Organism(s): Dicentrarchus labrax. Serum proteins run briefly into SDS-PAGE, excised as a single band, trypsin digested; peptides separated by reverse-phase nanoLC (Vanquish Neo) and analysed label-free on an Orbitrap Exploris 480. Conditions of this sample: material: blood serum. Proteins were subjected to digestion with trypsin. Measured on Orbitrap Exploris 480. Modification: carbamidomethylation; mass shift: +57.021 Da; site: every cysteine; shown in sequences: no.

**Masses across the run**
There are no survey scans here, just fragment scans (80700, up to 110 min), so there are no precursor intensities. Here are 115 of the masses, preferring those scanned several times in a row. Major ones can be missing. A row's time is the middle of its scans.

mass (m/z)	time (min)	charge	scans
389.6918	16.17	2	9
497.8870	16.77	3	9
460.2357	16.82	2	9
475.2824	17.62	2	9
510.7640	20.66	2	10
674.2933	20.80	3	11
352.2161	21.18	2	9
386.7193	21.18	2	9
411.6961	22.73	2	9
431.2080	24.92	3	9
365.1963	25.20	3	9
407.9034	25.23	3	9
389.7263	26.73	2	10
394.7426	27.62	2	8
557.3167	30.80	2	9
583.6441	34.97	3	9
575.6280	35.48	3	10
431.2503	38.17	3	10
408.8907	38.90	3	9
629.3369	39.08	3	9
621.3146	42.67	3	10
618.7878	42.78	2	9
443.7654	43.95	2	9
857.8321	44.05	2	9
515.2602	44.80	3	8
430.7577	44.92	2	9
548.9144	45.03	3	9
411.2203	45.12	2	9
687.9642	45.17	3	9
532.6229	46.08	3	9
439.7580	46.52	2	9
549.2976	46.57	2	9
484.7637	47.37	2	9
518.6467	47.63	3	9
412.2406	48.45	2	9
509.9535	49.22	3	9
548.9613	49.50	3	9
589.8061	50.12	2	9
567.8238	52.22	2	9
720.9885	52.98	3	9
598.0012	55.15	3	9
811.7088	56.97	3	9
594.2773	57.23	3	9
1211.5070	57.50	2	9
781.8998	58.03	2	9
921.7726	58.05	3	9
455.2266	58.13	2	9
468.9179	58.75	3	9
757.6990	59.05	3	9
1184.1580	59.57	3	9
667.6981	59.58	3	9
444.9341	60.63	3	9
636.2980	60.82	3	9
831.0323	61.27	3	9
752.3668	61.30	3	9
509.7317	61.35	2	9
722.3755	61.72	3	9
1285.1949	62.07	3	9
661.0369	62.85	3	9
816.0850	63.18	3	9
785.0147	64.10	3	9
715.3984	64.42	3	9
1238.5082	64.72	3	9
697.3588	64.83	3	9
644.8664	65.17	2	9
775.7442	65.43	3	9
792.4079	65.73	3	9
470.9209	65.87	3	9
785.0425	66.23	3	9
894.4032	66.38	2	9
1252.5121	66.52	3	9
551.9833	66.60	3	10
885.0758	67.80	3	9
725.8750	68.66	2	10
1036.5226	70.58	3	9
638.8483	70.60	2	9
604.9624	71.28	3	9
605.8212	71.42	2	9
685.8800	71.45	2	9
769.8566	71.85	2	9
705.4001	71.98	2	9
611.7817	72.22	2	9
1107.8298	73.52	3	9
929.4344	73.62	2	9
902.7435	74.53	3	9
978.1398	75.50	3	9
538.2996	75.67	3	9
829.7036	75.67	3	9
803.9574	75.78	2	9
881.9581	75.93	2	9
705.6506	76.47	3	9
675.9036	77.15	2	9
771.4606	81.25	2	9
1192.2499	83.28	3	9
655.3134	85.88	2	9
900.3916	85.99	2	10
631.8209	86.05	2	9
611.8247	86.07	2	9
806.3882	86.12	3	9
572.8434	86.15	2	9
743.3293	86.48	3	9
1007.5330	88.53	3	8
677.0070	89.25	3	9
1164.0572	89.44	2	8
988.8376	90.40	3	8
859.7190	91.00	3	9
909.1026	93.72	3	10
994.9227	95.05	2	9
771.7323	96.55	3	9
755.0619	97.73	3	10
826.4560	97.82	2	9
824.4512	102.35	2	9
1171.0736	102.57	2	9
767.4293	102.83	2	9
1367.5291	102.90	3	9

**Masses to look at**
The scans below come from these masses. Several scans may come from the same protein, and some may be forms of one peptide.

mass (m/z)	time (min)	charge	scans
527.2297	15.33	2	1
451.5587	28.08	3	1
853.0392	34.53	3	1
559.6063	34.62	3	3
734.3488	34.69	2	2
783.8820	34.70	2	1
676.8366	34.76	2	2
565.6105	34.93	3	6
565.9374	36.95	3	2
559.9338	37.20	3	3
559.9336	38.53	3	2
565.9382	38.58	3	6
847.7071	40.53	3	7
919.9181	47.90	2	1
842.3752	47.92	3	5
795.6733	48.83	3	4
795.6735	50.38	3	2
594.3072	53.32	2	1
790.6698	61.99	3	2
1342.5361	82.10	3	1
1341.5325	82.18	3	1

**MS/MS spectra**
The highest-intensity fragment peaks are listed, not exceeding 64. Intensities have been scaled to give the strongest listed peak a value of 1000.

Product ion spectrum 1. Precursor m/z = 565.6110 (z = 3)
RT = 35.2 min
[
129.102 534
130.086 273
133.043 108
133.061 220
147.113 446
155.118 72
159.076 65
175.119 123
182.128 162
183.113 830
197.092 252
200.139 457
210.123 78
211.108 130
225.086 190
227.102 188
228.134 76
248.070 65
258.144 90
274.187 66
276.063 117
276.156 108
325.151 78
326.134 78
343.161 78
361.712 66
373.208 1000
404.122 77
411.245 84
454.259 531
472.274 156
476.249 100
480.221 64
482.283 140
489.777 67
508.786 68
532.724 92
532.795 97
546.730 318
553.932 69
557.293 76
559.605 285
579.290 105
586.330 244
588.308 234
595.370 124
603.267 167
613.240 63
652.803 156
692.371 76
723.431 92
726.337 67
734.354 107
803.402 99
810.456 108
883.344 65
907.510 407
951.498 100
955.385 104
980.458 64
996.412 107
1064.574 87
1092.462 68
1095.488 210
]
Ions assigned: 147.113 -> y1 +K | 276.156 -> y2 +E | 373.208 -> y3 +P | 472.274 -> y4 +V | 361.712 -> y6^2 +HI | 951.498 -> y8 +ND | 476.249 -> y8^2 | 1064.574 -> y9 +L | 532.795 -> y9^2 | 734.354 -> y12^2 +DCQ | 228.134 -> b2 +QV | 343.161 -> b3 +D | 129.102 -> y1-H2O | 130.086 -> y1-NH3 | 258.144 -> y2-H2O | 588.308 -> y10-NH3^2 | 210.123 -> b2-H2O | 211.108 -> b2-NH3 | 325.151 -> b3-H2O | 326.134 -> b3-NH3 | 613.240 -> b5-H2O | 955.385 -> b8-H2O | 1092.462 -> b9-H2O | 546.730 -> b9-H2O^2 | 603.267 -> b10-H2O^2 | 652.803 -> b11-H2O^2 | 200.139 -> a2 | 559.605 -> precursor-H2O^3 | 227.102 -> int. PE | 248.070 -> int. DC-CO | 276.063 -> int. DC | 404.122 -> int. DCQ | 480.221 -> int. LNDH | 133.043 -> C(cam) immonium
Peptide: QVDCQLNDHIVPEK
Confidence: 0.99
Protein: Cystatin kininogen-type domain-containing protein (kng1, A0A8P4KQN8)

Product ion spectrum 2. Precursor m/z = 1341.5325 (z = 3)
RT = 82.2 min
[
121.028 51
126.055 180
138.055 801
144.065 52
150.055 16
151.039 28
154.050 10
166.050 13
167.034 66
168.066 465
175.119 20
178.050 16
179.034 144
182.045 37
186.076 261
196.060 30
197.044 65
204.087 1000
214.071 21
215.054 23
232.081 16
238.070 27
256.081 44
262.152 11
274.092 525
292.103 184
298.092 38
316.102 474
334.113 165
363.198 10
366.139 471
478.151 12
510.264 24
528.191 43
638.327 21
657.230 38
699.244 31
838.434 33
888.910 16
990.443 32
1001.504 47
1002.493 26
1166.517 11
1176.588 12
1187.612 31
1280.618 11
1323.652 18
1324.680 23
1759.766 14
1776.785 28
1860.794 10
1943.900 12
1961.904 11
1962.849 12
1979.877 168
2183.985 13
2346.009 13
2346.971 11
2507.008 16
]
Ions assigned: 175.119 -> y1 +R | 262.152 -> y2 +S | 363.198 -> y3 +T | 510.264 -> y4 +F | 638.327 -> y5 +Q | 838.434 -> y7 +SL | 1001.504 -> y8 +Y | 1187.612 -> y10 +SV | 138.055 -> oxonium HexNAc fragment | 144.065 -> oxonium HexNAc fragment | 168.066 -> oxonium HexNAc-2H2O | 186.076 -> oxonium HexNAc-H2O | 204.087 -> oxonium HexNAc | 274.092 -> oxonium NeuAc-H2O | 292.103 -> oxonium NeuAc | 366.139 -> oxonium HexHexNAc | 528.191 -> oxonium Hex2HexNAc | 657.230 -> oxonium HexHexNAcNeuAc | 888.910 -> Y0^2 | 990.443 -> Y1^2 | 1776.785 -> Y0 | 1979.877 -> Y1
Peptide: SEN[Glycan:HexNAc5Hex4NeuAc2]GSDSVYSLQFTSR
Confidence: 0.90
Protein: Cystatin kininogen-type domain-containing protein (kng1, A0A8P4KQN8)

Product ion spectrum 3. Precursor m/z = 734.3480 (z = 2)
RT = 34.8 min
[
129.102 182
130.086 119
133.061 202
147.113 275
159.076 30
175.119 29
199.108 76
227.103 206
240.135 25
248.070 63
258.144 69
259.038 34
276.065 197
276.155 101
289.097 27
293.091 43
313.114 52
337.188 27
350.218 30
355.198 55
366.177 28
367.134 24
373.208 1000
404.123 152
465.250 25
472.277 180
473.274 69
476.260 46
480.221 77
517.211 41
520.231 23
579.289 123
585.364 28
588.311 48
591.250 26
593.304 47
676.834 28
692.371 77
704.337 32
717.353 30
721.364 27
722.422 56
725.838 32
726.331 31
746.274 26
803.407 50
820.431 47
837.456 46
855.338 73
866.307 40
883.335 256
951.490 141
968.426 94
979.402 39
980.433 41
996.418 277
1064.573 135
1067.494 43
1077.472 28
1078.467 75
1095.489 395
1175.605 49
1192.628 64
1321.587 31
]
Against scan 1, this peptide measures about 227.13 Da lighter. Shared peaks include scan 1's y1, y2, y3, y4, y8 and y9.
Ions assigned: 147.113 -> y1 +K | 276.155 -> y2 +E | 373.208 -> y3 +P | 472.277 -> y4 +V | 585.364 -> y5 +I | 722.422 -> y6 +H | 951.490 -> y8 +ND | 1064.573 -> y9 +L | 1192.628 -> y10 +Q | 676.834 -> y11^2 +C | 276.065 -> b2 +DC | 404.123 -> b3 +Q | 517.211 -> b4 +L | 746.274 -> b6 +ND | 883.335 -> b7 +H | 996.418 -> b8 +I | 1095.489 -> b9 +V | 1321.587 -> b11 +PE | 129.102 -> y1-H2O | 130.086 -> y1-NH3 | 258.144 -> y2-H2O | 355.198 -> y3-H2O | 1175.605 -> y10-NH3 | 588.311 -> y10-NH3^2 | 866.307 -> b7-NH3 | 979.402 -> b8-NH3 | 1077.472 -> b9-H2O | 1078.467 -> b9-NH3 | 248.070 -> a2 | 855.338 -> a7 | 968.426 -> a8 | 1067.494 -> a9 | 725.838 -> precursor-NH3^2 | 199.108 -> int. PE-CO | 227.103 -> int. PE | 289.097 -> int. CQ | 350.218 -> int. HIV | 366.177 -> int. DHI | 367.134 -> int. NDH | 480.221 -> int. LNDH
Peptide: DCQLNDHIVPEK
Confidence: 0.99
Protein: Cystatin kininogen-type domain-containing protein (kng1, A0A8P4KQN8)

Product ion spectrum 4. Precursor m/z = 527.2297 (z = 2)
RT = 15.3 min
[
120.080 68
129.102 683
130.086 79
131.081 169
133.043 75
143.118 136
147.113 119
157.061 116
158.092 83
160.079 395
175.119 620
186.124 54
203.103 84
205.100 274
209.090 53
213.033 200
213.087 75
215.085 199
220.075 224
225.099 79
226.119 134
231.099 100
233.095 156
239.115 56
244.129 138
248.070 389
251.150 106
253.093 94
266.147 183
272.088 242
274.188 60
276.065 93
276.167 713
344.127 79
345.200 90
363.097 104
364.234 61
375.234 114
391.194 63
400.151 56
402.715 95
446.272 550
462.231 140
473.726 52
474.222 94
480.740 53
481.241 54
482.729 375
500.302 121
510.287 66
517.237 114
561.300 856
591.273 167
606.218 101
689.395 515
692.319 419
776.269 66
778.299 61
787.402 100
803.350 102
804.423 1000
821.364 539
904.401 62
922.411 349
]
Ions assigned: 175.119 -> y1 +R | 276.167 -> y2 +T | 391.194 -> y3 +D | 462.231 -> y4 +A | 591.273 -> y5 +E | 692.319 -> y6 +T | 821.364 -> y7 +E | 922.411 -> y8 +T | 233.095 -> b2 +MT | 778.299 -> b7 | 158.092 -> y1-NH3 | 803.350 -> y7-H2O | 904.401 -> y8-H2O | 215.085 -> b2-H2O | 344.127 -> b3-H2O | 205.100 -> a2
Peptide: MTETEADTR
Confidence: 0.99
Protein: Cystatin kininogen-type domain-containing protein (kng1, A0A8P4KQN8)

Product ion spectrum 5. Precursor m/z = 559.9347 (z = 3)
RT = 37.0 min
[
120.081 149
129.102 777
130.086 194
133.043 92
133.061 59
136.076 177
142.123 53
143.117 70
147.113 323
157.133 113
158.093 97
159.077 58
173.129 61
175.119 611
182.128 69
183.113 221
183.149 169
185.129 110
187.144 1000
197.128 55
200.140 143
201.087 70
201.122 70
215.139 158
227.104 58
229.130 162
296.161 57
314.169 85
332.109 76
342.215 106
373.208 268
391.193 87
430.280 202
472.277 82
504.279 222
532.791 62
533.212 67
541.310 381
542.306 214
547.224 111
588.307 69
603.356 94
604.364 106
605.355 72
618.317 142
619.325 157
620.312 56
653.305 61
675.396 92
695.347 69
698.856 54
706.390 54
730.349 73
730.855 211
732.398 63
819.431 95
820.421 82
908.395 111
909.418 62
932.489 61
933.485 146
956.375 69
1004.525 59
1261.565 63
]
Compared with scan 1, this peptide measures about 17.03 Da lighter. Recurring here: that scan's y1, y3, y4 and y9^2.
Ions assigned: 147.113 -> y1 +K | 373.208 -> y3 +PE | 472.277 -> y4 +V | 532.791 -> y9^2 | 956.375 -> b8 | 547.224 -> b9^2 +H | 653.305 -> b11^2 +IV | 129.102 -> y1-H2O | 130.086 -> y1-NH3 | 819.431 -> y7-H2O | 820.421 -> y7-NH3 | 933.485 -> y8-H2O | 588.307 -> y10-NH3^2 | 183.113 -> a2 | 133.043 -> C(cam) immonium
Peptide: [Gln->pyro-Glu]-QVDCQLNDHIVPEK
Confidence: 0.90
Protein: Cystatin kininogen-type domain-containing protein (kng1, A0A8P4KQN8)

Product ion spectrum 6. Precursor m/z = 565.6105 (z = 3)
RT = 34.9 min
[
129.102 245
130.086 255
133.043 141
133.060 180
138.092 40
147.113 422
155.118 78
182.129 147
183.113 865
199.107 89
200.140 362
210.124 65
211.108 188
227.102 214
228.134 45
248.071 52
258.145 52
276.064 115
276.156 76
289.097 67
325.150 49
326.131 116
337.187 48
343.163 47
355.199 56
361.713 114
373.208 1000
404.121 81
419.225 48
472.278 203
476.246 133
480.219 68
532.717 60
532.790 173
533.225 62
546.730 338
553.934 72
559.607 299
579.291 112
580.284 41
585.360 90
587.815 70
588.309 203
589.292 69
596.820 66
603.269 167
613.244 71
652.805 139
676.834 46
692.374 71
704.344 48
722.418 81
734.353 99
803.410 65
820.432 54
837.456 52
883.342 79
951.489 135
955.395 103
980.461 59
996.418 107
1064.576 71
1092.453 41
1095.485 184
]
The same precursor as scan 1 and at about the same time. Shared peaks include that scan's y3, y4, y6^2, y8, y8^2, y9, y9^2 and y12^2.
Ions assigned: 147.113 -> y1 +K | 276.156 -> y2 +E | 373.208 -> y3 +P | 472.278 -> y4 +V | 585.360 -> y5 +I | 722.418 -> y6 +H | 361.713 -> y6^2 | 837.456 -> y7 +D | 419.225 -> y7^2 | 951.489 -> y8 +N | 476.246 -> y8^2 | 1064.576 -> y9 +L | 532.790 -> y9^2 | 596.820 -> y10^2 +Q | 676.834 -> y11^2 +C | 734.353 -> y12^2 +D | 228.134 -> b2 +QV | 343.163 -> b3 +D | 129.102 -> y1-H2O | 130.086 -> y1-NH3 | 258.145 -> y2-H2O | 355.199 -> y3-H2O | 587.815 -> y10-H2O^2 | 588.309 -> y10-NH3^2 | 210.124 -> b2-H2O | 211.108 -> b2-NH3 | 325.150 -> b3-H2O | 326.131 -> b3-NH3 | 613.244 -> b5-H2O | 955.395 -> b8-H2O | 1092.453 -> b9-H2O | 546.730 -> b9-H2O^2 | 603.269 -> b10-H2O^2 | 652.805 -> b11-H2O^2 | 200.140 -> a2 | 559.607 -> precursor-H2O^3 | 199.107 -> int. PE-CO | 227.102 -> int. PE | 248.071 -> int. DC-CO | 276.064 -> int. DC | 289.097 -> int. CQ | 404.121 -> int. DCQ | 480.219 -> int. LNDH | 133.043 -> C(cam) immonium
Peptide: QVDCQLNDHIVPEK
Confidence: 0.99
Protein: Cystatin kininogen-type domain-containing protein (kng1, A0A8P4KQN8)

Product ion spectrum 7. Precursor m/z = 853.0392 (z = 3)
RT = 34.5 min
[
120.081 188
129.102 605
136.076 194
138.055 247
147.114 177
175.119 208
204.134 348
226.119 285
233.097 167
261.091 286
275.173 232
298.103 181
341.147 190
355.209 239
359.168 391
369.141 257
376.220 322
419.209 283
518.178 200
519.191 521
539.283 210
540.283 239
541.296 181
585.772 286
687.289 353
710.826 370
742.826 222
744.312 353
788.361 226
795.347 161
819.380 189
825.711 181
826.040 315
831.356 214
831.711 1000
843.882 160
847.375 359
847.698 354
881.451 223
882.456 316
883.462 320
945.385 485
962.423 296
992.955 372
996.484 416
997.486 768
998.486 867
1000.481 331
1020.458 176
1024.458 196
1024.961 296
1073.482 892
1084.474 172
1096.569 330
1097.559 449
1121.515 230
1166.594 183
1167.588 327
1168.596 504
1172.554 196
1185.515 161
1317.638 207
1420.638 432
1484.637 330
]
Ions assigned: 175.119 -> y1 +R | 419.209 -> y3 +PM[Oxidation] | 1185.515 -> y9 | 1484.637 -> y11 +PW[Oxidation] | 742.826 -> y11^2 | 359.168 -> b3 +RSD | 687.289 -> b6 +CPA | 744.312 -> b7 +G | 945.385 -> b9 +SN | 1073.482 -> b10 +K | 585.772 -> b11^2 +P | 355.209 -> y3-CH4SO | 1020.458 -> y8-CH4SO | 1121.515 -> y9-CH4SO | 1420.638 -> y11-CH4SO | 710.826 -> y11-CH4SO^2 | 962.423 -> y16-H2O^2 | 831.711 -> precursor-CH4SO^3 | 847.375 -> precursor-NH3^3 | 226.119 -> int. PAG | 136.076 -> Y immonium
Peptide: RSDCPAGSNKPW[Oxidation]TDCNYLPM[Oxidation]R
Confidence: 0.70
Protein: Cystatin kininogen-type domain-containing protein (kng1, A0A8P4KQN8), if the peptide is right

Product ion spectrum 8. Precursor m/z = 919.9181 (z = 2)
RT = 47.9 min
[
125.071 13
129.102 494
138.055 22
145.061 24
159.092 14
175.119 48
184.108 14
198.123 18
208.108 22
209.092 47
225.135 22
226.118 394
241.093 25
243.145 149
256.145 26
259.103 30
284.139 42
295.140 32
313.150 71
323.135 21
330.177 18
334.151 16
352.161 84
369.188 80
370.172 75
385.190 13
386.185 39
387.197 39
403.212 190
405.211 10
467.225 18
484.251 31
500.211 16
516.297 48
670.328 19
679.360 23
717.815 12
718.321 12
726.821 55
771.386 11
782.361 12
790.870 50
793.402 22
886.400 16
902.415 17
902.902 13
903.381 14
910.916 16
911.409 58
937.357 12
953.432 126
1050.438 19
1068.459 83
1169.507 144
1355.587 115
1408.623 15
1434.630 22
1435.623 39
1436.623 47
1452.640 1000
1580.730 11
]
Ions assigned: 175.119 -> y1 +R | 403.212 -> y3 +PM | 516.297 -> y4 +L | 679.360 -> y5 +Y | 793.402 -> y6 +N | 953.432 -> y7 +C | 1068.459 -> y8 +D | 1169.507 -> y9 +T | 1355.587 -> y10 +W | 1452.640 -> y11 +P | 726.821 -> y11^2 | 1580.730 -> y12 +K | 790.870 -> y12^2 | 145.061 -> b2 +GS | 259.103 -> b3 +N | 387.197 -> b4 +K | 484.251 -> b5 +P | 670.328 -> b6 +W | 886.400 -> b8 +TD | 1436.623 -> b12 | 1434.630 -> y11-H2O | 1435.623 -> y11-NH3 | 717.815 -> y11-H2O^2 | 782.361 -> y12-NH3^2 | 241.093 -> b3-H2O | 369.188 -> b4-H2O | 370.172 -> b4-NH3 | 467.225 -> b5-NH3 | 1408.623 -> a12 | 910.916 -> precursor-H2O^2 | 911.409 -> precursor-NH3^2 | 243.145 -> int. NK | 256.145 -> int. PW-CO | 284.139 -> int. PW | 330.177 -> int. SNK | 500.211 -> int. PWTD | 159.092 -> W immonium | 718.321 -> y11-H2O^2 isotope
Peptide: GSNKPWTDCNYLPMR
Confidence: 0.99
Protein: Cystatin kininogen-type domain-containing protein (kng1, A0A8P4KQN8)

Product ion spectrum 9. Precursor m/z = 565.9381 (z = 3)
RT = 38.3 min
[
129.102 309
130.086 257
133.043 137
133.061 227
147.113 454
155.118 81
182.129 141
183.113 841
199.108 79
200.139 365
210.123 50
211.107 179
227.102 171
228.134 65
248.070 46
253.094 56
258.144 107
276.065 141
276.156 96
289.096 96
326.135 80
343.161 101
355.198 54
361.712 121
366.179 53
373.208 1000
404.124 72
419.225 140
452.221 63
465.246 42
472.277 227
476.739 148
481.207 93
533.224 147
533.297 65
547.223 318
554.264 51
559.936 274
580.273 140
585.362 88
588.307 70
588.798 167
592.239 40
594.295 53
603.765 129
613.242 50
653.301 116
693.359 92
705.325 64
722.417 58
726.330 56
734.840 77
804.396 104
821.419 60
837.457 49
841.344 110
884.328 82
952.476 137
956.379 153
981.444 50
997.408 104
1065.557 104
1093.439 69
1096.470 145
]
Against scan 1, this peptide measures about 0.98 Da heavier. Shared peaks include that scan's b2, b3, y1, y2, y3, y4 and y6^2. Moved by the same mass, divided by the ion's charge: scan 1's y8 to 952.476, y8^2 to 476.739, y9 to 1065.557, y12^2 to 734.840.
Ions assigned: 147.113 -> y1 +K | 276.156 -> y2 +E | 373.208 -> y3 +P | 472.277 -> y4 +V | 585.362 -> y5 +I | 722.417 -> y6 +H | 361.712 -> y6^2 | 419.225 -> y7^2 +D | 952.476 -> y8 +N[Deamidated] | 476.739 -> y8^2 | 1065.557 -> y9 +L | 734.840 -> y12^2 +DCQ | 228.134 -> b2 +QV | 343.161 -> b3 +D | 129.102 -> y1-H2O | 130.086 -> y1-NH3 | 258.144 -> y2-H2O | 355.198 -> y3-H2O | 588.307 -> y10-H2O^2 | 588.798 -> y10-NH3^2 | 210.123 -> b2-H2O | 211.107 -> b2-NH3 | 326.135 -> b3-NH3 | 613.242 -> b5-H2O | 726.330 -> b6-H2O | 841.344 -> b7-H2O | 956.379 -> b8-H2O | 1093.439 -> b9-H2O | 547.223 -> b9-H2O^2 | 603.765 -> b10-H2O^2 | 653.301 -> b11-H2O^2 | 200.139 -> a2 | 559.936 -> precursor-H2O^3 | 199.108 -> int. PE-CO | 227.102 -> int. PE | 248.070 -> int. DC-CO | 253.094 -> int. DH | 276.065 -> int. DC | 289.096 -> int. CQ | 366.179 -> int. DHI | 404.124 -> int. DCQ | 465.246 -> int. DHIV | 481.207 -> int. LN[Deamidated]DH | 133.043 -> C(cam) immonium
Peptide: QVDCQLN[Deamidated]DHIVPEK
Confidence: 0.99
Protein: Cystatin kininogen-type domain-containing protein (kng1, A0A8P4KQN8)

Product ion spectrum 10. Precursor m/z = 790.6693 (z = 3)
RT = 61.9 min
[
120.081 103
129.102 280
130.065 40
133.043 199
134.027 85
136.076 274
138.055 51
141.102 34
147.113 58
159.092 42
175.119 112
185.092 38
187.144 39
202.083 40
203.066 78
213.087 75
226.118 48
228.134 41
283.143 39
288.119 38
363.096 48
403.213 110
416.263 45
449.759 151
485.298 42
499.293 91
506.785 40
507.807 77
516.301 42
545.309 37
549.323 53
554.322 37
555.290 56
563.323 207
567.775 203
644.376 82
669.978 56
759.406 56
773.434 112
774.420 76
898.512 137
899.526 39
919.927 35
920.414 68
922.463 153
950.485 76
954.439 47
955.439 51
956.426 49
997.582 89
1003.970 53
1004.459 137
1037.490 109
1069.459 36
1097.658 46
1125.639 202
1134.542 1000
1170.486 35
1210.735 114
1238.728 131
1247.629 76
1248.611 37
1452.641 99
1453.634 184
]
Relative to scan 8, the neutral mass is about 531.16 Da heavier. The peaks in common include scan 8's y1, y3 and y4.
Ions assigned: 175.119 -> y1 +R | 403.213 -> y3 +PM | 516.301 -> y4 +L | 1069.459 -> y8 | 1170.486 -> y9 +T | 1453.634 -> y11 +PW | 920.414 -> y15^2 | 1004.459 -> y17^2 +PA | 669.978 -> y17^3 | 203.066 -> b2 +SD | 363.096 -> b3 +C | 133.043 -> C(cam) immonium | 136.076 -> Y immonium | 159.092 -> W immonium
Peptide: SDCPAGSNKPWTDCN[Deamidated]YLPMR
Confidence: 0.80
Alternative assignments: SDCPAGSN[Deamidated]KPWTDCNYLPMR (confidence 0.05)
The fragments leave the site open.
Protein: Cystatin kininogen-type domain-containing protein (kng1, A0A8P4KQN8)

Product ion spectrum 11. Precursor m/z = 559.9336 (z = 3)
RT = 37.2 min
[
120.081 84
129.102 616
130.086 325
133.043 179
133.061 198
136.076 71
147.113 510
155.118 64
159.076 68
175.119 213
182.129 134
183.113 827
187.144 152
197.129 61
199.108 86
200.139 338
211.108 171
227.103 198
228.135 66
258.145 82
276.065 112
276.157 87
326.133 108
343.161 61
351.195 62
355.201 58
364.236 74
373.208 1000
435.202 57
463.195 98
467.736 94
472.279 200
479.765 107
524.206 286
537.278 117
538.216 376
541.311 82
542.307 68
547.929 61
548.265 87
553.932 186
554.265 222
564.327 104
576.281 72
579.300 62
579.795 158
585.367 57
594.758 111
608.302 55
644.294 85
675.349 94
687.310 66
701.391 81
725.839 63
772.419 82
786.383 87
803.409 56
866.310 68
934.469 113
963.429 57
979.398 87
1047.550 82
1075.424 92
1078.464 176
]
Compared with scan 6, the neutral mass is about 17.03 Da lighter. Recurring here: that scan's b2, b3, y1, y2, y3, y4 and y5. Moved by the same mass, divided by the ion's charge: that scan's y8 to 934.469, y8^2 to 467.736, y9 to 1047.550, y12^2 to 725.839.
Ions assigned: 147.113 -> y1 +K | 276.157 -> y2 +E | 373.208 -> y3 +P | 472.279 -> y4 +V | 585.367 -> y5 +I | 934.469 -> y8 +N[Ammonia-loss]DH | 467.736 -> y8^2 | 1047.550 -> y9 +L | 725.839 -> y12^2 +DCQ | 228.135 -> b2 +QV | 343.161 -> b3 +D | 129.102 -> y1-H2O | 130.086 -> y1-NH3 | 258.145 -> y2-H2O | 355.201 -> y3-H2O | 579.300 -> y10-H2O^2 | 579.795 -> y10-NH3^2 | 211.108 -> b2-NH3 | 326.133 -> b3-NH3 | 1075.424 -> b9-H2O | 538.216 -> b9-H2O^2 | 594.758 -> b10-H2O^2 | 644.294 -> b11-H2O^2 | 200.139 -> a2 | 553.932 -> precursor-H2O^3 | 554.265 -> precursor-NH3^3 | 197.129 -> int. VP | 199.108 -> int. PE-CO | 227.103 -> int. PE | 276.065 -> int. DC | 463.195 -> int. LN[Ammonia-loss]DH | 133.043 -> C(cam) immonium
Peptide: QVDCQLN[Ammonia-loss]DHIVPEK
Confidence: 0.70
Protein: Cystatin kininogen-type domain-containing protein (kng1, A0A8P4KQN8), if the peptide is right

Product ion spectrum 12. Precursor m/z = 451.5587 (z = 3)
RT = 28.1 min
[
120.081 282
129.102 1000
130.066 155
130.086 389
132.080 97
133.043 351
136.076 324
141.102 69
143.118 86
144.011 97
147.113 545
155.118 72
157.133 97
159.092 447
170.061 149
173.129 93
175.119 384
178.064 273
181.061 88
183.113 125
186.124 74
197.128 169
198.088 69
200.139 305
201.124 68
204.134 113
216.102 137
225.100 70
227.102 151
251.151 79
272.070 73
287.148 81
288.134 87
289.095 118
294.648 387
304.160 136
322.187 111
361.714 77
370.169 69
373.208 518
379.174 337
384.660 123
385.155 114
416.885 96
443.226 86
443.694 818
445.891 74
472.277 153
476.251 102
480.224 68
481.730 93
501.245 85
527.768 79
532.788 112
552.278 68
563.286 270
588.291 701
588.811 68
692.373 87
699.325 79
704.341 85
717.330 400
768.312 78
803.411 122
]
Compared with scan 3, this peptide measures about 115.03 Da lighter. Shared peaks include that scan's y1, y3 and y4. Shifted by that mass: scan 3's b3 to 289.095 (b2 here), b7 to 768.312 (b6 here).
Ions assigned: 147.113 -> y1 +K | 373.208 -> y3 +PE | 472.277 -> y4 +V | 361.714 -> y6^2 +HI | 476.251 -> y8^2 +ND | 532.788 -> y9^2 +L | 289.095 -> b2 +CQ | 768.312 -> b6 | 384.660 -> b6^2 | 129.102 -> y1-H2O | 130.086 -> y1-NH3 | 130.066 -> y2-NH3^2 | 272.070 -> b2-NH3 | 385.155 -> b3-NH3 | 481.730 -> b8-H2O^2 | 133.043 -> a1 | 445.891 -> precursor-NH3^3 | 480.224 -> int. LNDH
Peptide: CQLNDHIVPEK
Confidence: 0.99
Protein: Cystatin kininogen-type domain-containing protein (kng1, A0A8P4KQN8)

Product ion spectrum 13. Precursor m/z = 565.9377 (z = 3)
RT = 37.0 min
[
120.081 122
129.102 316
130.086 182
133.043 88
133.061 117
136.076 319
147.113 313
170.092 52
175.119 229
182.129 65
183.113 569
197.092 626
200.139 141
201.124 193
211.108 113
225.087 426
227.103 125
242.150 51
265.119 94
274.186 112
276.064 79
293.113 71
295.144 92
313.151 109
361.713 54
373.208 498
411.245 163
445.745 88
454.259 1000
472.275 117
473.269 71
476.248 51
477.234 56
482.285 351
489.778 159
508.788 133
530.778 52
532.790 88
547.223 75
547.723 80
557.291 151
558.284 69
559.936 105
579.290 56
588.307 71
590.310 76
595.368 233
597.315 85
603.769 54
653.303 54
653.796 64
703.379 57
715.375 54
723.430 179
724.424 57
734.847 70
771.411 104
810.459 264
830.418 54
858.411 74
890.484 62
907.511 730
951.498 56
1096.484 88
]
Same precursor as scan 9. A modification may sit on another residue here, which would move the fragments between the two sites. Recurring here: scan 9's y1, y3, y4, y6^2 and y12^2.
Ions assigned: 147.113 -> y1 +K | 373.208 -> y3 +PE | 472.275 -> y4 +V | 361.713 -> y6^2 +HI | 951.498 -> y8 +ND | 476.248 -> y8^2 | 532.790 -> y9^2 +L | 597.315 -> y10^2 +Q[Deamidated] | 734.847 -> y12^2 +DC | 129.102 -> y1-H2O | 130.086 -> y1-NH3 | 588.307 -> y10-H2O^2 | 211.108 -> b2-NH3 | 547.223 -> b9-H2O^2 | 603.769 -> b10-H2O^2 | 653.303 -> b11-H2O^2 | 653.796 -> b11-NH3^2 | 200.139 -> a2 | 559.936 -> precursor-H2O^3 | 133.043 -> C(cam) immonium | 547.723 -> b9-H2O^2 isotope
Peptide: QVDCQ[Deamidated]LNDHIVPEK
Confidence: 0.85
Alternative assignments: Q[Deamidated]VDCQLNDHIVPEK (confidence 0.10)
The fragments leave the site open.
Protein: Cystatin kininogen-type domain-containing protein (kng1, A0A8P4KQN8)

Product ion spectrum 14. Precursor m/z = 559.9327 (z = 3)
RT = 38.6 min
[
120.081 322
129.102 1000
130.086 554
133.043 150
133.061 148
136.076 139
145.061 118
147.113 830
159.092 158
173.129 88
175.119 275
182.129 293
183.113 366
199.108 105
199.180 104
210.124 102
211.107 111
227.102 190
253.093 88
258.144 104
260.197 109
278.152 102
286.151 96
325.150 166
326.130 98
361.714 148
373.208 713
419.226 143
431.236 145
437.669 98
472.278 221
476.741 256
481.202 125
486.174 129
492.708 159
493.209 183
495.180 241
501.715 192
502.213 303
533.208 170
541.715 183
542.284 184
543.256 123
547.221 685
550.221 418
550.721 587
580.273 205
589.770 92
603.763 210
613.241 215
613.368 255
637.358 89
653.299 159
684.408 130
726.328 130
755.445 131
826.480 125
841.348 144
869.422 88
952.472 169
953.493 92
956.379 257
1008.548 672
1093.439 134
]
The same precursor as scan 5, but 2 min later. Shared peaks include that scan's b8, b9^2, b11^2, y1, y3 and y4.
Ions assigned: 147.113 -> y1 +K | 373.208 -> y3 +PE | 472.278 -> y4 +V | 361.714 -> y6^2 +HI | 419.226 -> y7^2 +D | 211.107 -> b2 +[Gln->pyro-Glu]-QV | 326.130 -> b3 +D | 841.348 -> b7 | 956.379 -> b8 +D | 1093.439 -> b9 +H | 547.221 -> b9^2 | 603.763 -> b10^2 +I | 653.299 -> b11^2 +V | 129.102 -> y1-H2O | 130.086 -> y1-NH3 | 258.144 -> y2-H2O | 183.113 -> a2 | 133.043 -> C(cam) immonium
Peptide: [Gln->pyro-Glu]-QVDCQLNDHIVPEK
Confidence: 0.99
Protein: Cystatin kininogen-type domain-containing protein (kng1, A0A8P4KQN8)

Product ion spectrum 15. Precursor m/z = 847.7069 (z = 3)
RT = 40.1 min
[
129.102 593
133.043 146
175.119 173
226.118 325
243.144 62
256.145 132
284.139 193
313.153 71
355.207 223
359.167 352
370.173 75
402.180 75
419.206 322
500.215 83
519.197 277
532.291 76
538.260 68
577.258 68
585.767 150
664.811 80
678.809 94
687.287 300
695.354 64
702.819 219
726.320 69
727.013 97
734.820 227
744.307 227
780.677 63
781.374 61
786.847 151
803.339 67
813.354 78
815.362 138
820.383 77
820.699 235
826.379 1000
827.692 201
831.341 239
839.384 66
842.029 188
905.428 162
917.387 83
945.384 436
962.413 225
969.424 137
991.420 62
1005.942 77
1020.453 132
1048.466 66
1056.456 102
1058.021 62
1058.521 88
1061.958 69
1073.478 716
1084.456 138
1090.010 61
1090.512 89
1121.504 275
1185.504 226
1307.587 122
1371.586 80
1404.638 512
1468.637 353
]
Ions assigned: 175.119 -> y1 +R | 419.206 -> y3 +PM[Oxidation] | 532.291 -> y4 +L | 695.354 -> y5 +Y | 969.424 -> y7 +CN | 1084.456 -> y8 +D | 1185.504 -> y9 +T | 1371.586 -> y10 +W | 1468.637 -> y11 +P | 734.820 -> y11^2 | 359.167 -> b3 +RSD | 519.197 -> b4 +C | 687.287 -> b6 +PA | 744.307 -> b7 +G | 831.341 -> b8 +S | 945.384 -> b9 +N | 1073.478 -> b10 +K | 585.767 -> b11^2 +P | 678.809 -> b12^2 +W | 786.847 -> b14^2 +TD | 1061.958 -> b18^2 | 355.207 -> y3-CH4SO | 402.180 -> y3-NH3 | 905.428 -> y7-CH4SO | 1020.453 -> y8-CH4SO | 1121.504 -> y9-CH4SO | 1307.587 -> y10-CH4SO | 1404.638 -> y11-CH4SO | 702.819 -> y11-CH4SO^2 | 1056.456 -> b10-NH3 | 577.258 -> b11-NH3^2 | 917.387 -> a9 | 826.379 -> precursor-CH4SO^3 | 842.029 -> precursor-NH3^3 | 226.118 -> int. PAG | 243.144 -> int. NK | 256.145 -> int. PW-CO | 284.139 -> int. PW | 313.153 -> int. PAGS | 500.215 -> int. PWTD | 133.043 -> C(cam) immonium
Peptide: RSDCPAGSNKPWTDCNYLPM[Oxidation]R
Confidence: 0.99
Protein: Cystatin kininogen-type domain-containing protein (kng1, A0A8P4KQN8)

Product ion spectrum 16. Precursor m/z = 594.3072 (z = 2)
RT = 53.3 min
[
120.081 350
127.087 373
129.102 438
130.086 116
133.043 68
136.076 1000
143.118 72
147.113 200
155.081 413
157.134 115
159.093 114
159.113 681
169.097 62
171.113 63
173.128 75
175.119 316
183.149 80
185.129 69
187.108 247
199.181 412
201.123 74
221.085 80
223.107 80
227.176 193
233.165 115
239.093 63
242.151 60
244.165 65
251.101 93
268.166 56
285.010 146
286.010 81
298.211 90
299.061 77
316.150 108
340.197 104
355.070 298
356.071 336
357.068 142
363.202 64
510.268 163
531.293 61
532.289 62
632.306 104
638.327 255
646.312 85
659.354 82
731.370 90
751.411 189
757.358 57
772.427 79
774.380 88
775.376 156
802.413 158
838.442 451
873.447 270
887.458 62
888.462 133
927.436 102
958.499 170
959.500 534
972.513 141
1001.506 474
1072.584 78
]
Ions assigned: 175.119 -> y1 +R | 363.202 -> y3 +TS | 510.268 -> y4 +F | 638.327 -> y5 +Q | 751.411 -> y6 +L | 838.442 -> y7 +S | 1001.506 -> y8 +Y | 187.108 -> b2 +SV | 169.097 -> b2-H2O | 159.113 -> a2 | 120.081 -> F immonium | 136.076 -> Y immonium
Peptide: SVYSLQFTSR
Confidence: 0.99
Protein: Cystatin kininogen-type domain-containing protein (kng1, A0A8P4KQN8)

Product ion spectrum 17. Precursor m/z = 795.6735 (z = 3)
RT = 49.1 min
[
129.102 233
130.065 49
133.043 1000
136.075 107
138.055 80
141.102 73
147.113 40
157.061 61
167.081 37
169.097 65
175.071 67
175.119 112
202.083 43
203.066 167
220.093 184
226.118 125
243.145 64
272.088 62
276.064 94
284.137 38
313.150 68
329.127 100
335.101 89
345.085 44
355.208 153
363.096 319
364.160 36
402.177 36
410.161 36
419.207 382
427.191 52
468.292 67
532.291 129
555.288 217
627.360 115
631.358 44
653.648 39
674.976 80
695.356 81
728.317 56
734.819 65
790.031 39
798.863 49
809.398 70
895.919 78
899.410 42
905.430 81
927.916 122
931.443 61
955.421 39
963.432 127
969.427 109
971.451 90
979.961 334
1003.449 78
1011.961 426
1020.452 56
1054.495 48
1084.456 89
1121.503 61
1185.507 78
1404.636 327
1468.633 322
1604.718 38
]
Relative to scan 15, this peptide measures about 156.10 Da lighter. The peaks in common include that scan's y3, y4, y5, y7, y8, y9, y11 and y11^2. Shifted by that mass: scan 15's b3 to 203.066 (b2 here), b4 to 363.096 (b3 here).
Ions assigned: 175.119 -> y1 +R | 419.207 -> y3 +PM[Oxidation] | 532.291 -> y4 +L | 695.356 -> y5 +Y | 809.398 -> y6 +N | 969.427 -> y7 +C | 1084.456 -> y8 +D | 1185.507 -> y9 +T | 1468.633 -> y11 +PW | 734.819 -> y11^2 | 798.863 -> y12^2 +K | 899.410 -> y14^2 +SN | 927.916 -> y15^2 +G | 963.432 -> y16^2 +A | 1011.961 -> y17^2 +P | 674.976 -> y17^3 | 728.317 -> y18^3 +C | 203.066 -> b2 +SD | 363.096 -> b3 +C | 355.208 -> y3-CH4SO | 402.177 -> y3-NH3 | 468.292 -> y4-CH4SO | 631.358 -> y5-CH4SO | 905.430 -> y7-CH4SO | 1020.452 -> y8-CH4SO | 1121.503 -> y9-CH4SO | 1404.636 -> y11-CH4SO | 895.919 -> y15-CH4SO^2 | 979.961 -> y17-CH4SO^2 | 1003.449 -> y17-NH3^2 | 345.085 -> b3-H2O | 175.071 -> a2 | 335.101 -> a3 | 141.102 -> int. PA-CO | 169.097 -> int. PA | 202.083 -> int. SN | 226.118 -> int. PAG | 243.145 -> int. NK | 276.064 -> int. DC | 284.137 -> int. PW | 313.150 -> int. PAGS | 329.127 -> int. CPA | 427.191 -> int. PAGSN | 555.288 -> int. PAGSNK | 133.043 -> C(cam) immonium | 136.075 -> Y immonium
Peptide: SDCPAGSNKPWTDCNYLPM[Oxidation]R
Confidence: 0.99
Protein: Cystatin kininogen-type domain-containing protein (kng1, A0A8P4KQN8)

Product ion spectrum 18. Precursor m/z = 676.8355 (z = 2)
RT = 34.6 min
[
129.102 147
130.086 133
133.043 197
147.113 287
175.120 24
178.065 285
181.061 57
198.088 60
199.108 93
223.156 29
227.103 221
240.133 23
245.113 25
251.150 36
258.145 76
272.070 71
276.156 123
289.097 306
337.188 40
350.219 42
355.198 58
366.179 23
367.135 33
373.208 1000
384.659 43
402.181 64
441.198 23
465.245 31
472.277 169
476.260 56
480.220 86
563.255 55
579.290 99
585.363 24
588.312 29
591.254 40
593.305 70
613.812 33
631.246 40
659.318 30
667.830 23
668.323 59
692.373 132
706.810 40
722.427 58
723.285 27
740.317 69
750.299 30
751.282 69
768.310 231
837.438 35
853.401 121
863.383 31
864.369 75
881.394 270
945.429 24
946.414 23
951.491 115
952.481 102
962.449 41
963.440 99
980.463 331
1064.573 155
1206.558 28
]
The same neutral mass as scan 12, at another charge, but 7 min later. Recurring here: scan 12's b2, b6, b6^2, y1, y3 and y4.
Ions assigned: 147.113 -> y1 +K | 276.156 -> y2 +E | 373.208 -> y3 +P | 472.277 -> y4 +V | 585.363 -> y5 +I | 722.427 -> y6 +H | 951.491 -> y8 +ND | 1064.573 -> y9 +L | 289.097 -> b2 +CQ | 402.181 -> b3 +L | 631.246 -> b5 +ND | 768.310 -> b6 +H | 384.659 -> b6^2 | 881.394 -> b7 +I | 441.198 -> b7^2 | 980.463 -> b8 +V | 1206.558 -> b10 +PE | 129.102 -> y1-H2O | 130.086 -> y1-NH3 | 258.145 -> y2-H2O | 355.198 -> y3-H2O | 588.312 -> y10-NH3^2 | 272.070 -> b2-NH3 | 750.299 -> b6-H2O | 751.282 -> b6-NH3 | 863.383 -> b7-H2O | 864.369 -> b7-NH3 | 962.449 -> b8-H2O | 963.440 -> b8-NH3 | 133.043 -> a1 | 740.317 -> a6 | 853.401 -> a7 | 667.830 -> precursor-H2O^2 | 668.323 -> precursor-NH3^2 | 199.108 -> int. PE-CO | 223.156 -> int. HI-CO | 227.103 -> int. PE | 251.150 -> int. HI | 350.219 -> int. HIV | 366.179 -> int. DHI | 367.135 -> int. NDH | 465.245 -> int. DHIV | 480.220 -> int. LNDH
Peptide: CQLNDHIVPEK
Confidence: 0.99
Protein: Cystatin kininogen-type domain-containing protein (kng1, A0A8P4KQN8)

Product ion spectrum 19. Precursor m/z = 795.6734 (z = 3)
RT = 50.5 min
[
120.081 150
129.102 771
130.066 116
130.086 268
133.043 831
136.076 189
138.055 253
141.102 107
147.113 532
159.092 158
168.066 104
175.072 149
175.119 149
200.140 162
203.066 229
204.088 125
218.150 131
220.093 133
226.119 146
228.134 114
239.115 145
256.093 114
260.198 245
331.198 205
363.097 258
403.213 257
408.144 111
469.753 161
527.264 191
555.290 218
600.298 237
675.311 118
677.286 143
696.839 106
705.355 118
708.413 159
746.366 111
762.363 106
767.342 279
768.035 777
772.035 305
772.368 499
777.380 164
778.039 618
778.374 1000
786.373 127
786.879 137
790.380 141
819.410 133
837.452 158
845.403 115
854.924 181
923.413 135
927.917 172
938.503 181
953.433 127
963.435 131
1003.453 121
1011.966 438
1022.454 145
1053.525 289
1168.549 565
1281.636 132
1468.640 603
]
Ions assigned: 175.119 -> y1 +R | 403.213 -> y3 +PM | 953.433 -> y7 | 1468.640 -> y11 | 927.917 -> y15^2 | 963.435 -> y16^2 +A | 1011.966 -> y17^2 +P | 203.066 -> b2 +SD | 363.097 -> b3 +C | 677.286 -> y10-H2O^2 | 1003.453 -> y17-NH3^2 | 175.072 -> a2 | 226.119 -> int. PAG | 555.290 -> int. PAGSNK | 133.043 -> C(cam) immonium | 136.076 -> Y immonium | 159.092 -> W immonium
Peptide: SDCPAGSNKPW[Oxidation]TDCNYLPMR
Confidence: 0.35
Protein: Cystatin kininogen-type domain-containing protein (kng1, A0A8P4KQN8), if the peptide is right

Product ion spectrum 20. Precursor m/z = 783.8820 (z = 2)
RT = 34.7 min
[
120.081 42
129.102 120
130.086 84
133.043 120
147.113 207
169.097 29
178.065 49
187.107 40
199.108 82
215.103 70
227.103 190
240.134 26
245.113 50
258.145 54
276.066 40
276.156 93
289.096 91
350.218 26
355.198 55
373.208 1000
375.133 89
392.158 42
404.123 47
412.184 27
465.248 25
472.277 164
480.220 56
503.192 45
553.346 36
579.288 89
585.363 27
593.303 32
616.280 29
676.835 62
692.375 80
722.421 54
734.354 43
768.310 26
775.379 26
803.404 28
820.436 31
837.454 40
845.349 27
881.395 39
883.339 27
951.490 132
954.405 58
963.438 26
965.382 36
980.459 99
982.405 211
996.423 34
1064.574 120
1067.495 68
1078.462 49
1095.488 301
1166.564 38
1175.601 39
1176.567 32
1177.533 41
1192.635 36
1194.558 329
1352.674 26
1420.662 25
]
Compared with scan 3, the neutral mass is about 99.07 Da heavier. The peaks in common include that scan's y3, y4, y5, y6, y8, y9, y10 and y11^2. Shifted by that mass: scan 3's b2 to 375.133 (b3 here), b3 to 503.192 (b4 here), b4 to 616.280 (b5 here), b6 to 845.349 (b7 here), b7 to 982.405 (b8 here).
Ions assigned: 147.113 -> y1 +K | 276.156 -> y2 +E | 373.208 -> y3 +P | 472.277 -> y4 +V | 585.363 -> y5 +I | 722.421 -> y6 +H | 837.454 -> y7 +D | 951.490 -> y8 +N | 1064.574 -> y9 +L | 1192.635 -> y10 +Q | 1352.674 -> y11 +C | 676.835 -> y11^2 | 734.354 -> y12^2 +D | 215.103 -> b2 +VD | 375.133 -> b3 +C | 503.192 -> b4 +Q | 616.280 -> b5 +L | 845.349 -> b7 +ND | 982.405 -> b8 +H | 1095.488 -> b9 +I | 1194.558 -> b10 +V | 1420.662 -> b12 +PE | 129.102 -> y1-H2O | 130.086 -> y1-NH3 | 258.145 -> y2-H2O | 355.198 -> y3-H2O | 1175.601 -> y10-NH3 | 965.382 -> b8-NH3 | 1078.462 -> b9-NH3 | 1177.533 -> b10-NH3 | 187.107 -> a2 | 954.405 -> a8 | 1067.495 -> a9 | 1166.564 -> a10 | 199.108 -> int. PE-CO | 227.103 -> int. PE | 276.066 -> int. DC | 289.096 -> int. CQ | 350.218 -> int. HIV | 404.123 -> int. DCQ | 465.248 -> int. DHIV | 480.220 -> int. LNDH | 133.043 -> C(cam) immonium
Peptide: VDCQLNDHIVPEK
Confidence: 0.99
Protein: Cystatin kininogen-type domain-containing protein (kng1, A0A8P4KQN8)

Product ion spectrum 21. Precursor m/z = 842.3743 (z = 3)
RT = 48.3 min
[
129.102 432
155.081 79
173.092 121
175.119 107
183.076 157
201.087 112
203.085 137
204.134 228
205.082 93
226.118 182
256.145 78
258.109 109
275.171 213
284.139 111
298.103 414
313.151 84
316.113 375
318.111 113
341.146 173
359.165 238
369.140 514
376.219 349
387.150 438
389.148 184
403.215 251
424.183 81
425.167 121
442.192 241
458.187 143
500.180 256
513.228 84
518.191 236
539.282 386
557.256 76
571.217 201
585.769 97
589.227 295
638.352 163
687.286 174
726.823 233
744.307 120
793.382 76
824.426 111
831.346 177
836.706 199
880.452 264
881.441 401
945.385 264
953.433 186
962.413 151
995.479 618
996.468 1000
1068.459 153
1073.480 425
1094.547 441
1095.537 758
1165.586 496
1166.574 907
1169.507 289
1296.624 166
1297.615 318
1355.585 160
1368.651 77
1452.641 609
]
Compared with scan 15, the neutral mass is about 16.00 Da lighter. Shared peaks include that scan's b3, b6, b7, b8, b9, b10, b11^2 and y1. Shifted by that mass: that scan's y3 to 403.215, y7 to 953.433, y8 to 1068.459, y9 to 1169.507, y10 to 1355.585.
Ions assigned: 175.119 -> y1 +R | 403.215 -> y3 +PM | 953.433 -> y7 | 1068.459 -> y8 +D | 1169.507 -> y9 +T | 1355.585 -> y10 +W | 1452.641 -> y11 +P | 726.823 -> y11^2 | 359.165 -> b3 +RSD | 687.286 -> b6 +CPA | 744.307 -> b7 +G | 831.346 -> b8 +S | 945.385 -> b9 +N | 1073.480 -> b10 +K | 585.769 -> b11^2 +P | 836.706 -> precursor-NH3^3 | 226.118 -> int. PAG | 313.151 -> int. PAGS
Peptide: RSDCPAGSNKPWTDCNYLPMR
Confidence: 0.99
Protein: Cystatin kininogen-type domain-containing protein (kng1, A0A8P4KQN8)
Probably co-isolated: EADAMAVDGGQVYTAGK/2 at m/z 841.89, with 201.087 -> b2 | 204.134 -> y2 | 275.171 -> y3 | 316.113 -> b3 | 376.219 -> y4 | 387.150 -> b4 | 518.191 -> b5 | 539.282 -> y5 | 589.227 -> b6 | 638.352 -> y6 | 880.452 -> y9 | 995.479 -> y10 | 1094.547 -> y11 | 1165.586 -> y12 | 1296.624 -> y13

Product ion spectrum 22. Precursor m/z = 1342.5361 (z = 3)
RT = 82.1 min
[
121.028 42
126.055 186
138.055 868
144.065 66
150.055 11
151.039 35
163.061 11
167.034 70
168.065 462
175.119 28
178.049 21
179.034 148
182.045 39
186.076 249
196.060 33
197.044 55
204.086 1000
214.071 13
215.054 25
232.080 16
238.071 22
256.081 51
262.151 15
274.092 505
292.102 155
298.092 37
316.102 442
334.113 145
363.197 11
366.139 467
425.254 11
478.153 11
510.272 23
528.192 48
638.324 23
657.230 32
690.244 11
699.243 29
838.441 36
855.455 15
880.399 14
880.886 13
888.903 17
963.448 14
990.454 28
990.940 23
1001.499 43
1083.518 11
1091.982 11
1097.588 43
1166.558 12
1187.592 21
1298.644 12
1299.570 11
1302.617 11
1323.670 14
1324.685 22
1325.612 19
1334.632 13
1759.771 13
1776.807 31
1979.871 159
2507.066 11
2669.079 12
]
Ions assigned: 175.119 -> y1 +R | 262.151 -> y2 +S | 363.197 -> y3 +T | 510.272 -> y4 +F | 638.324 -> y5 +Q | 838.441 -> y7 +SL | 1001.499 -> y8 +Y | 1187.592 -> y10 +SV | 1302.617 -> y11 +D | 138.055 -> oxonium HexNAc fragment | 144.065 -> oxonium HexNAc fragment | 168.065 -> oxonium HexNAc-2H2O | 186.076 -> oxonium HexNAc-H2O | 204.086 -> oxonium HexNAc | 274.092 -> oxonium NeuAc-H2O | 292.102 -> oxonium NeuAc | 366.139 -> oxonium HexHexNAc | 528.192 -> oxonium Hex2HexNAc | 657.230 -> oxonium HexHexNAcNeuAc | 888.903 -> Y0^2 | 990.454 -> Y1^2 | 1091.982 -> Y2^2 | 1776.807 -> Y0 | 1979.871 -> Y1 | 2507.066 -> Y4 | 2669.079 -> Y5
Peptide: SENGSDSVYSLQFTSR with an N-glycan of about 2247 Da, composition not settled, taking the precursor as the M+2 isotope peak
Confidence: 0.90
Protein: Cystatin kininogen-type domain-containing protein (kng1, A0A8P4KQN8)

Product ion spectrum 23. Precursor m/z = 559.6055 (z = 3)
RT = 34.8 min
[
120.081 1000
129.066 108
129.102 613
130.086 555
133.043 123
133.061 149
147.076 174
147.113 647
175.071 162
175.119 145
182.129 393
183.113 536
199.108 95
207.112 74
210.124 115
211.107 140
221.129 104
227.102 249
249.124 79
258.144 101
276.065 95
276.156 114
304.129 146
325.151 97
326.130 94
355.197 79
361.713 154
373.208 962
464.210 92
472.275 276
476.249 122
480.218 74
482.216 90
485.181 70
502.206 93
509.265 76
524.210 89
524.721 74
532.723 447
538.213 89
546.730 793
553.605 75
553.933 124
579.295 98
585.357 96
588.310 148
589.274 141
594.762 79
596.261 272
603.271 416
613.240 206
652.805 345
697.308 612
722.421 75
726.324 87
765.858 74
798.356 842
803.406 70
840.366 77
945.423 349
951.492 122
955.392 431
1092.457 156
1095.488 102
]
Compared with scan 6, this peptide measures about 18.02 Da lighter. Shared peaks include scan 6's y2, y3, y4, y5, y6, y6^2, y8 and y8^2. Shifted by that mass: that scan's b3 to 325.151.
Ions assigned: 147.113 -> y1 +K | 276.156 -> y2 +E | 373.208 -> y3 +P | 472.275 -> y4 +V | 585.357 -> y5 +I | 722.421 -> y6 +H | 361.713 -> y6^2 | 951.492 -> y8 +ND | 476.249 -> y8^2 | 325.151 -> b3 +QVD[Dehydrated] | 485.181 -> b4 +C | 613.240 -> b5 +Q | 726.324 -> b6 +L | 840.366 -> b7 +N | 955.392 -> b8 +D | 1092.457 -> b9 +H | 546.730 -> b9^2 | 603.271 -> b10^2 +I | 652.805 -> b11^2 +V | 765.858 -> b13^2 +PE | 129.102 -> y1-H2O | 130.086 -> y1-NH3 | 258.144 -> y2-H2O | 355.197 -> y3-H2O | 588.310 -> y10-NH3^2 | 210.124 -> b2-H2O | 211.107 -> b2-NH3 | 538.213 -> b9-NH3^2 | 594.762 -> b10-NH3^2 | 553.605 -> precursor-H2O^3 | 553.933 -> precursor-NH3^3 | 199.108 -> int. PE-CO | 227.102 -> int. PE | 480.218 -> int. LNDH | 133.043 -> C(cam) immonium
Peptide: QVD[Dehydrated]CQLNDHIVPEK
Confidence: 0.80
Protein: Cystatin kininogen-type domain-containing protein (kng1, A0A8P4KQN8), if the peptide is right

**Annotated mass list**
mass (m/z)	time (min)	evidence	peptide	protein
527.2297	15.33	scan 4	MTETEADTR	kng1
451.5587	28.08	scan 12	CQLNDHIVPEK	kng1
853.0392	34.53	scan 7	RSDCPAGSNKPW[Oxidation]TDCNYLPM[Oxidation]R (uncertain)	kng1, if the peptide is right
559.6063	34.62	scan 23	QVD[Dehydrated]CQLNDHIVPEK (uncertain)	kng1, if the peptide is right
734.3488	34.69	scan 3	DCQLNDHIVPEK	kng1
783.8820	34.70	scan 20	VDCQLNDHIVPEK	kng1
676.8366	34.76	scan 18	CQLNDHIVPEK	kng1
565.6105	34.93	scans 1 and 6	QVDCQLNDHIVPEK	kng1
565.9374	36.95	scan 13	QVDCQ[Deamidated]LNDHIVPEK (site uncertain)	kng1
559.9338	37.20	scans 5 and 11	[Gln->pyro-Glu]-QVDCQLNDHIVPEK	kng1
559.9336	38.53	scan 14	[Gln->pyro-Glu]-QVDCQLNDHIVPEK	kng1
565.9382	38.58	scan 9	QVDCQLN[Deamidated]DHIVPEK	kng1
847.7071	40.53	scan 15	RSDCPAGSNKPWTDCNYLPM[Oxidation]R	kng1
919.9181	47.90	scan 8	GSNKPWTDCNYLPMR	kng1
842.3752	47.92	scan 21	RSDCPAGSNKPWTDCNYLPMR	kng1
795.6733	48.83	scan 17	SDCPAGSNKPWTDCNYLPM[Oxidation]R	kng1
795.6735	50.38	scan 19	SDCPAGSNKPW[Oxidation]TDCNYLPMR (only a guess)	kng1, if the peptide is right
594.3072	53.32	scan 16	SVYSLQFTSR	kng1
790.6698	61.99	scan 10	SDCPAGSNKPWTDCN[Deamidated]YLPMR (site uncertain)	kng1
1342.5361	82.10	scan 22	SENGSDSVYSLQFTSR plus an N-glycan near 2247 Da; its composition is open, taking the precursor as the M+2 isotope peak	kng1
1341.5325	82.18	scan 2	SEN[Glycan:HexNAc5Hex4NeuAc2]GSDSVYSLQFTSR	kng1

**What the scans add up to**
- Scans 1, 2, 3, 4, 5, 6, 8, 9, 10, 12, 13, 14, 15, 16, 17, 18, 20, 21 and 22: 10 peptides of Cystatin kininogen-type domain-containing protein (kng1, A0A8P4KQN8). These scans cover residues 149-185 and 200-222 of its 449 residues. Scans 7, 11, 19 and 23 may belong here too.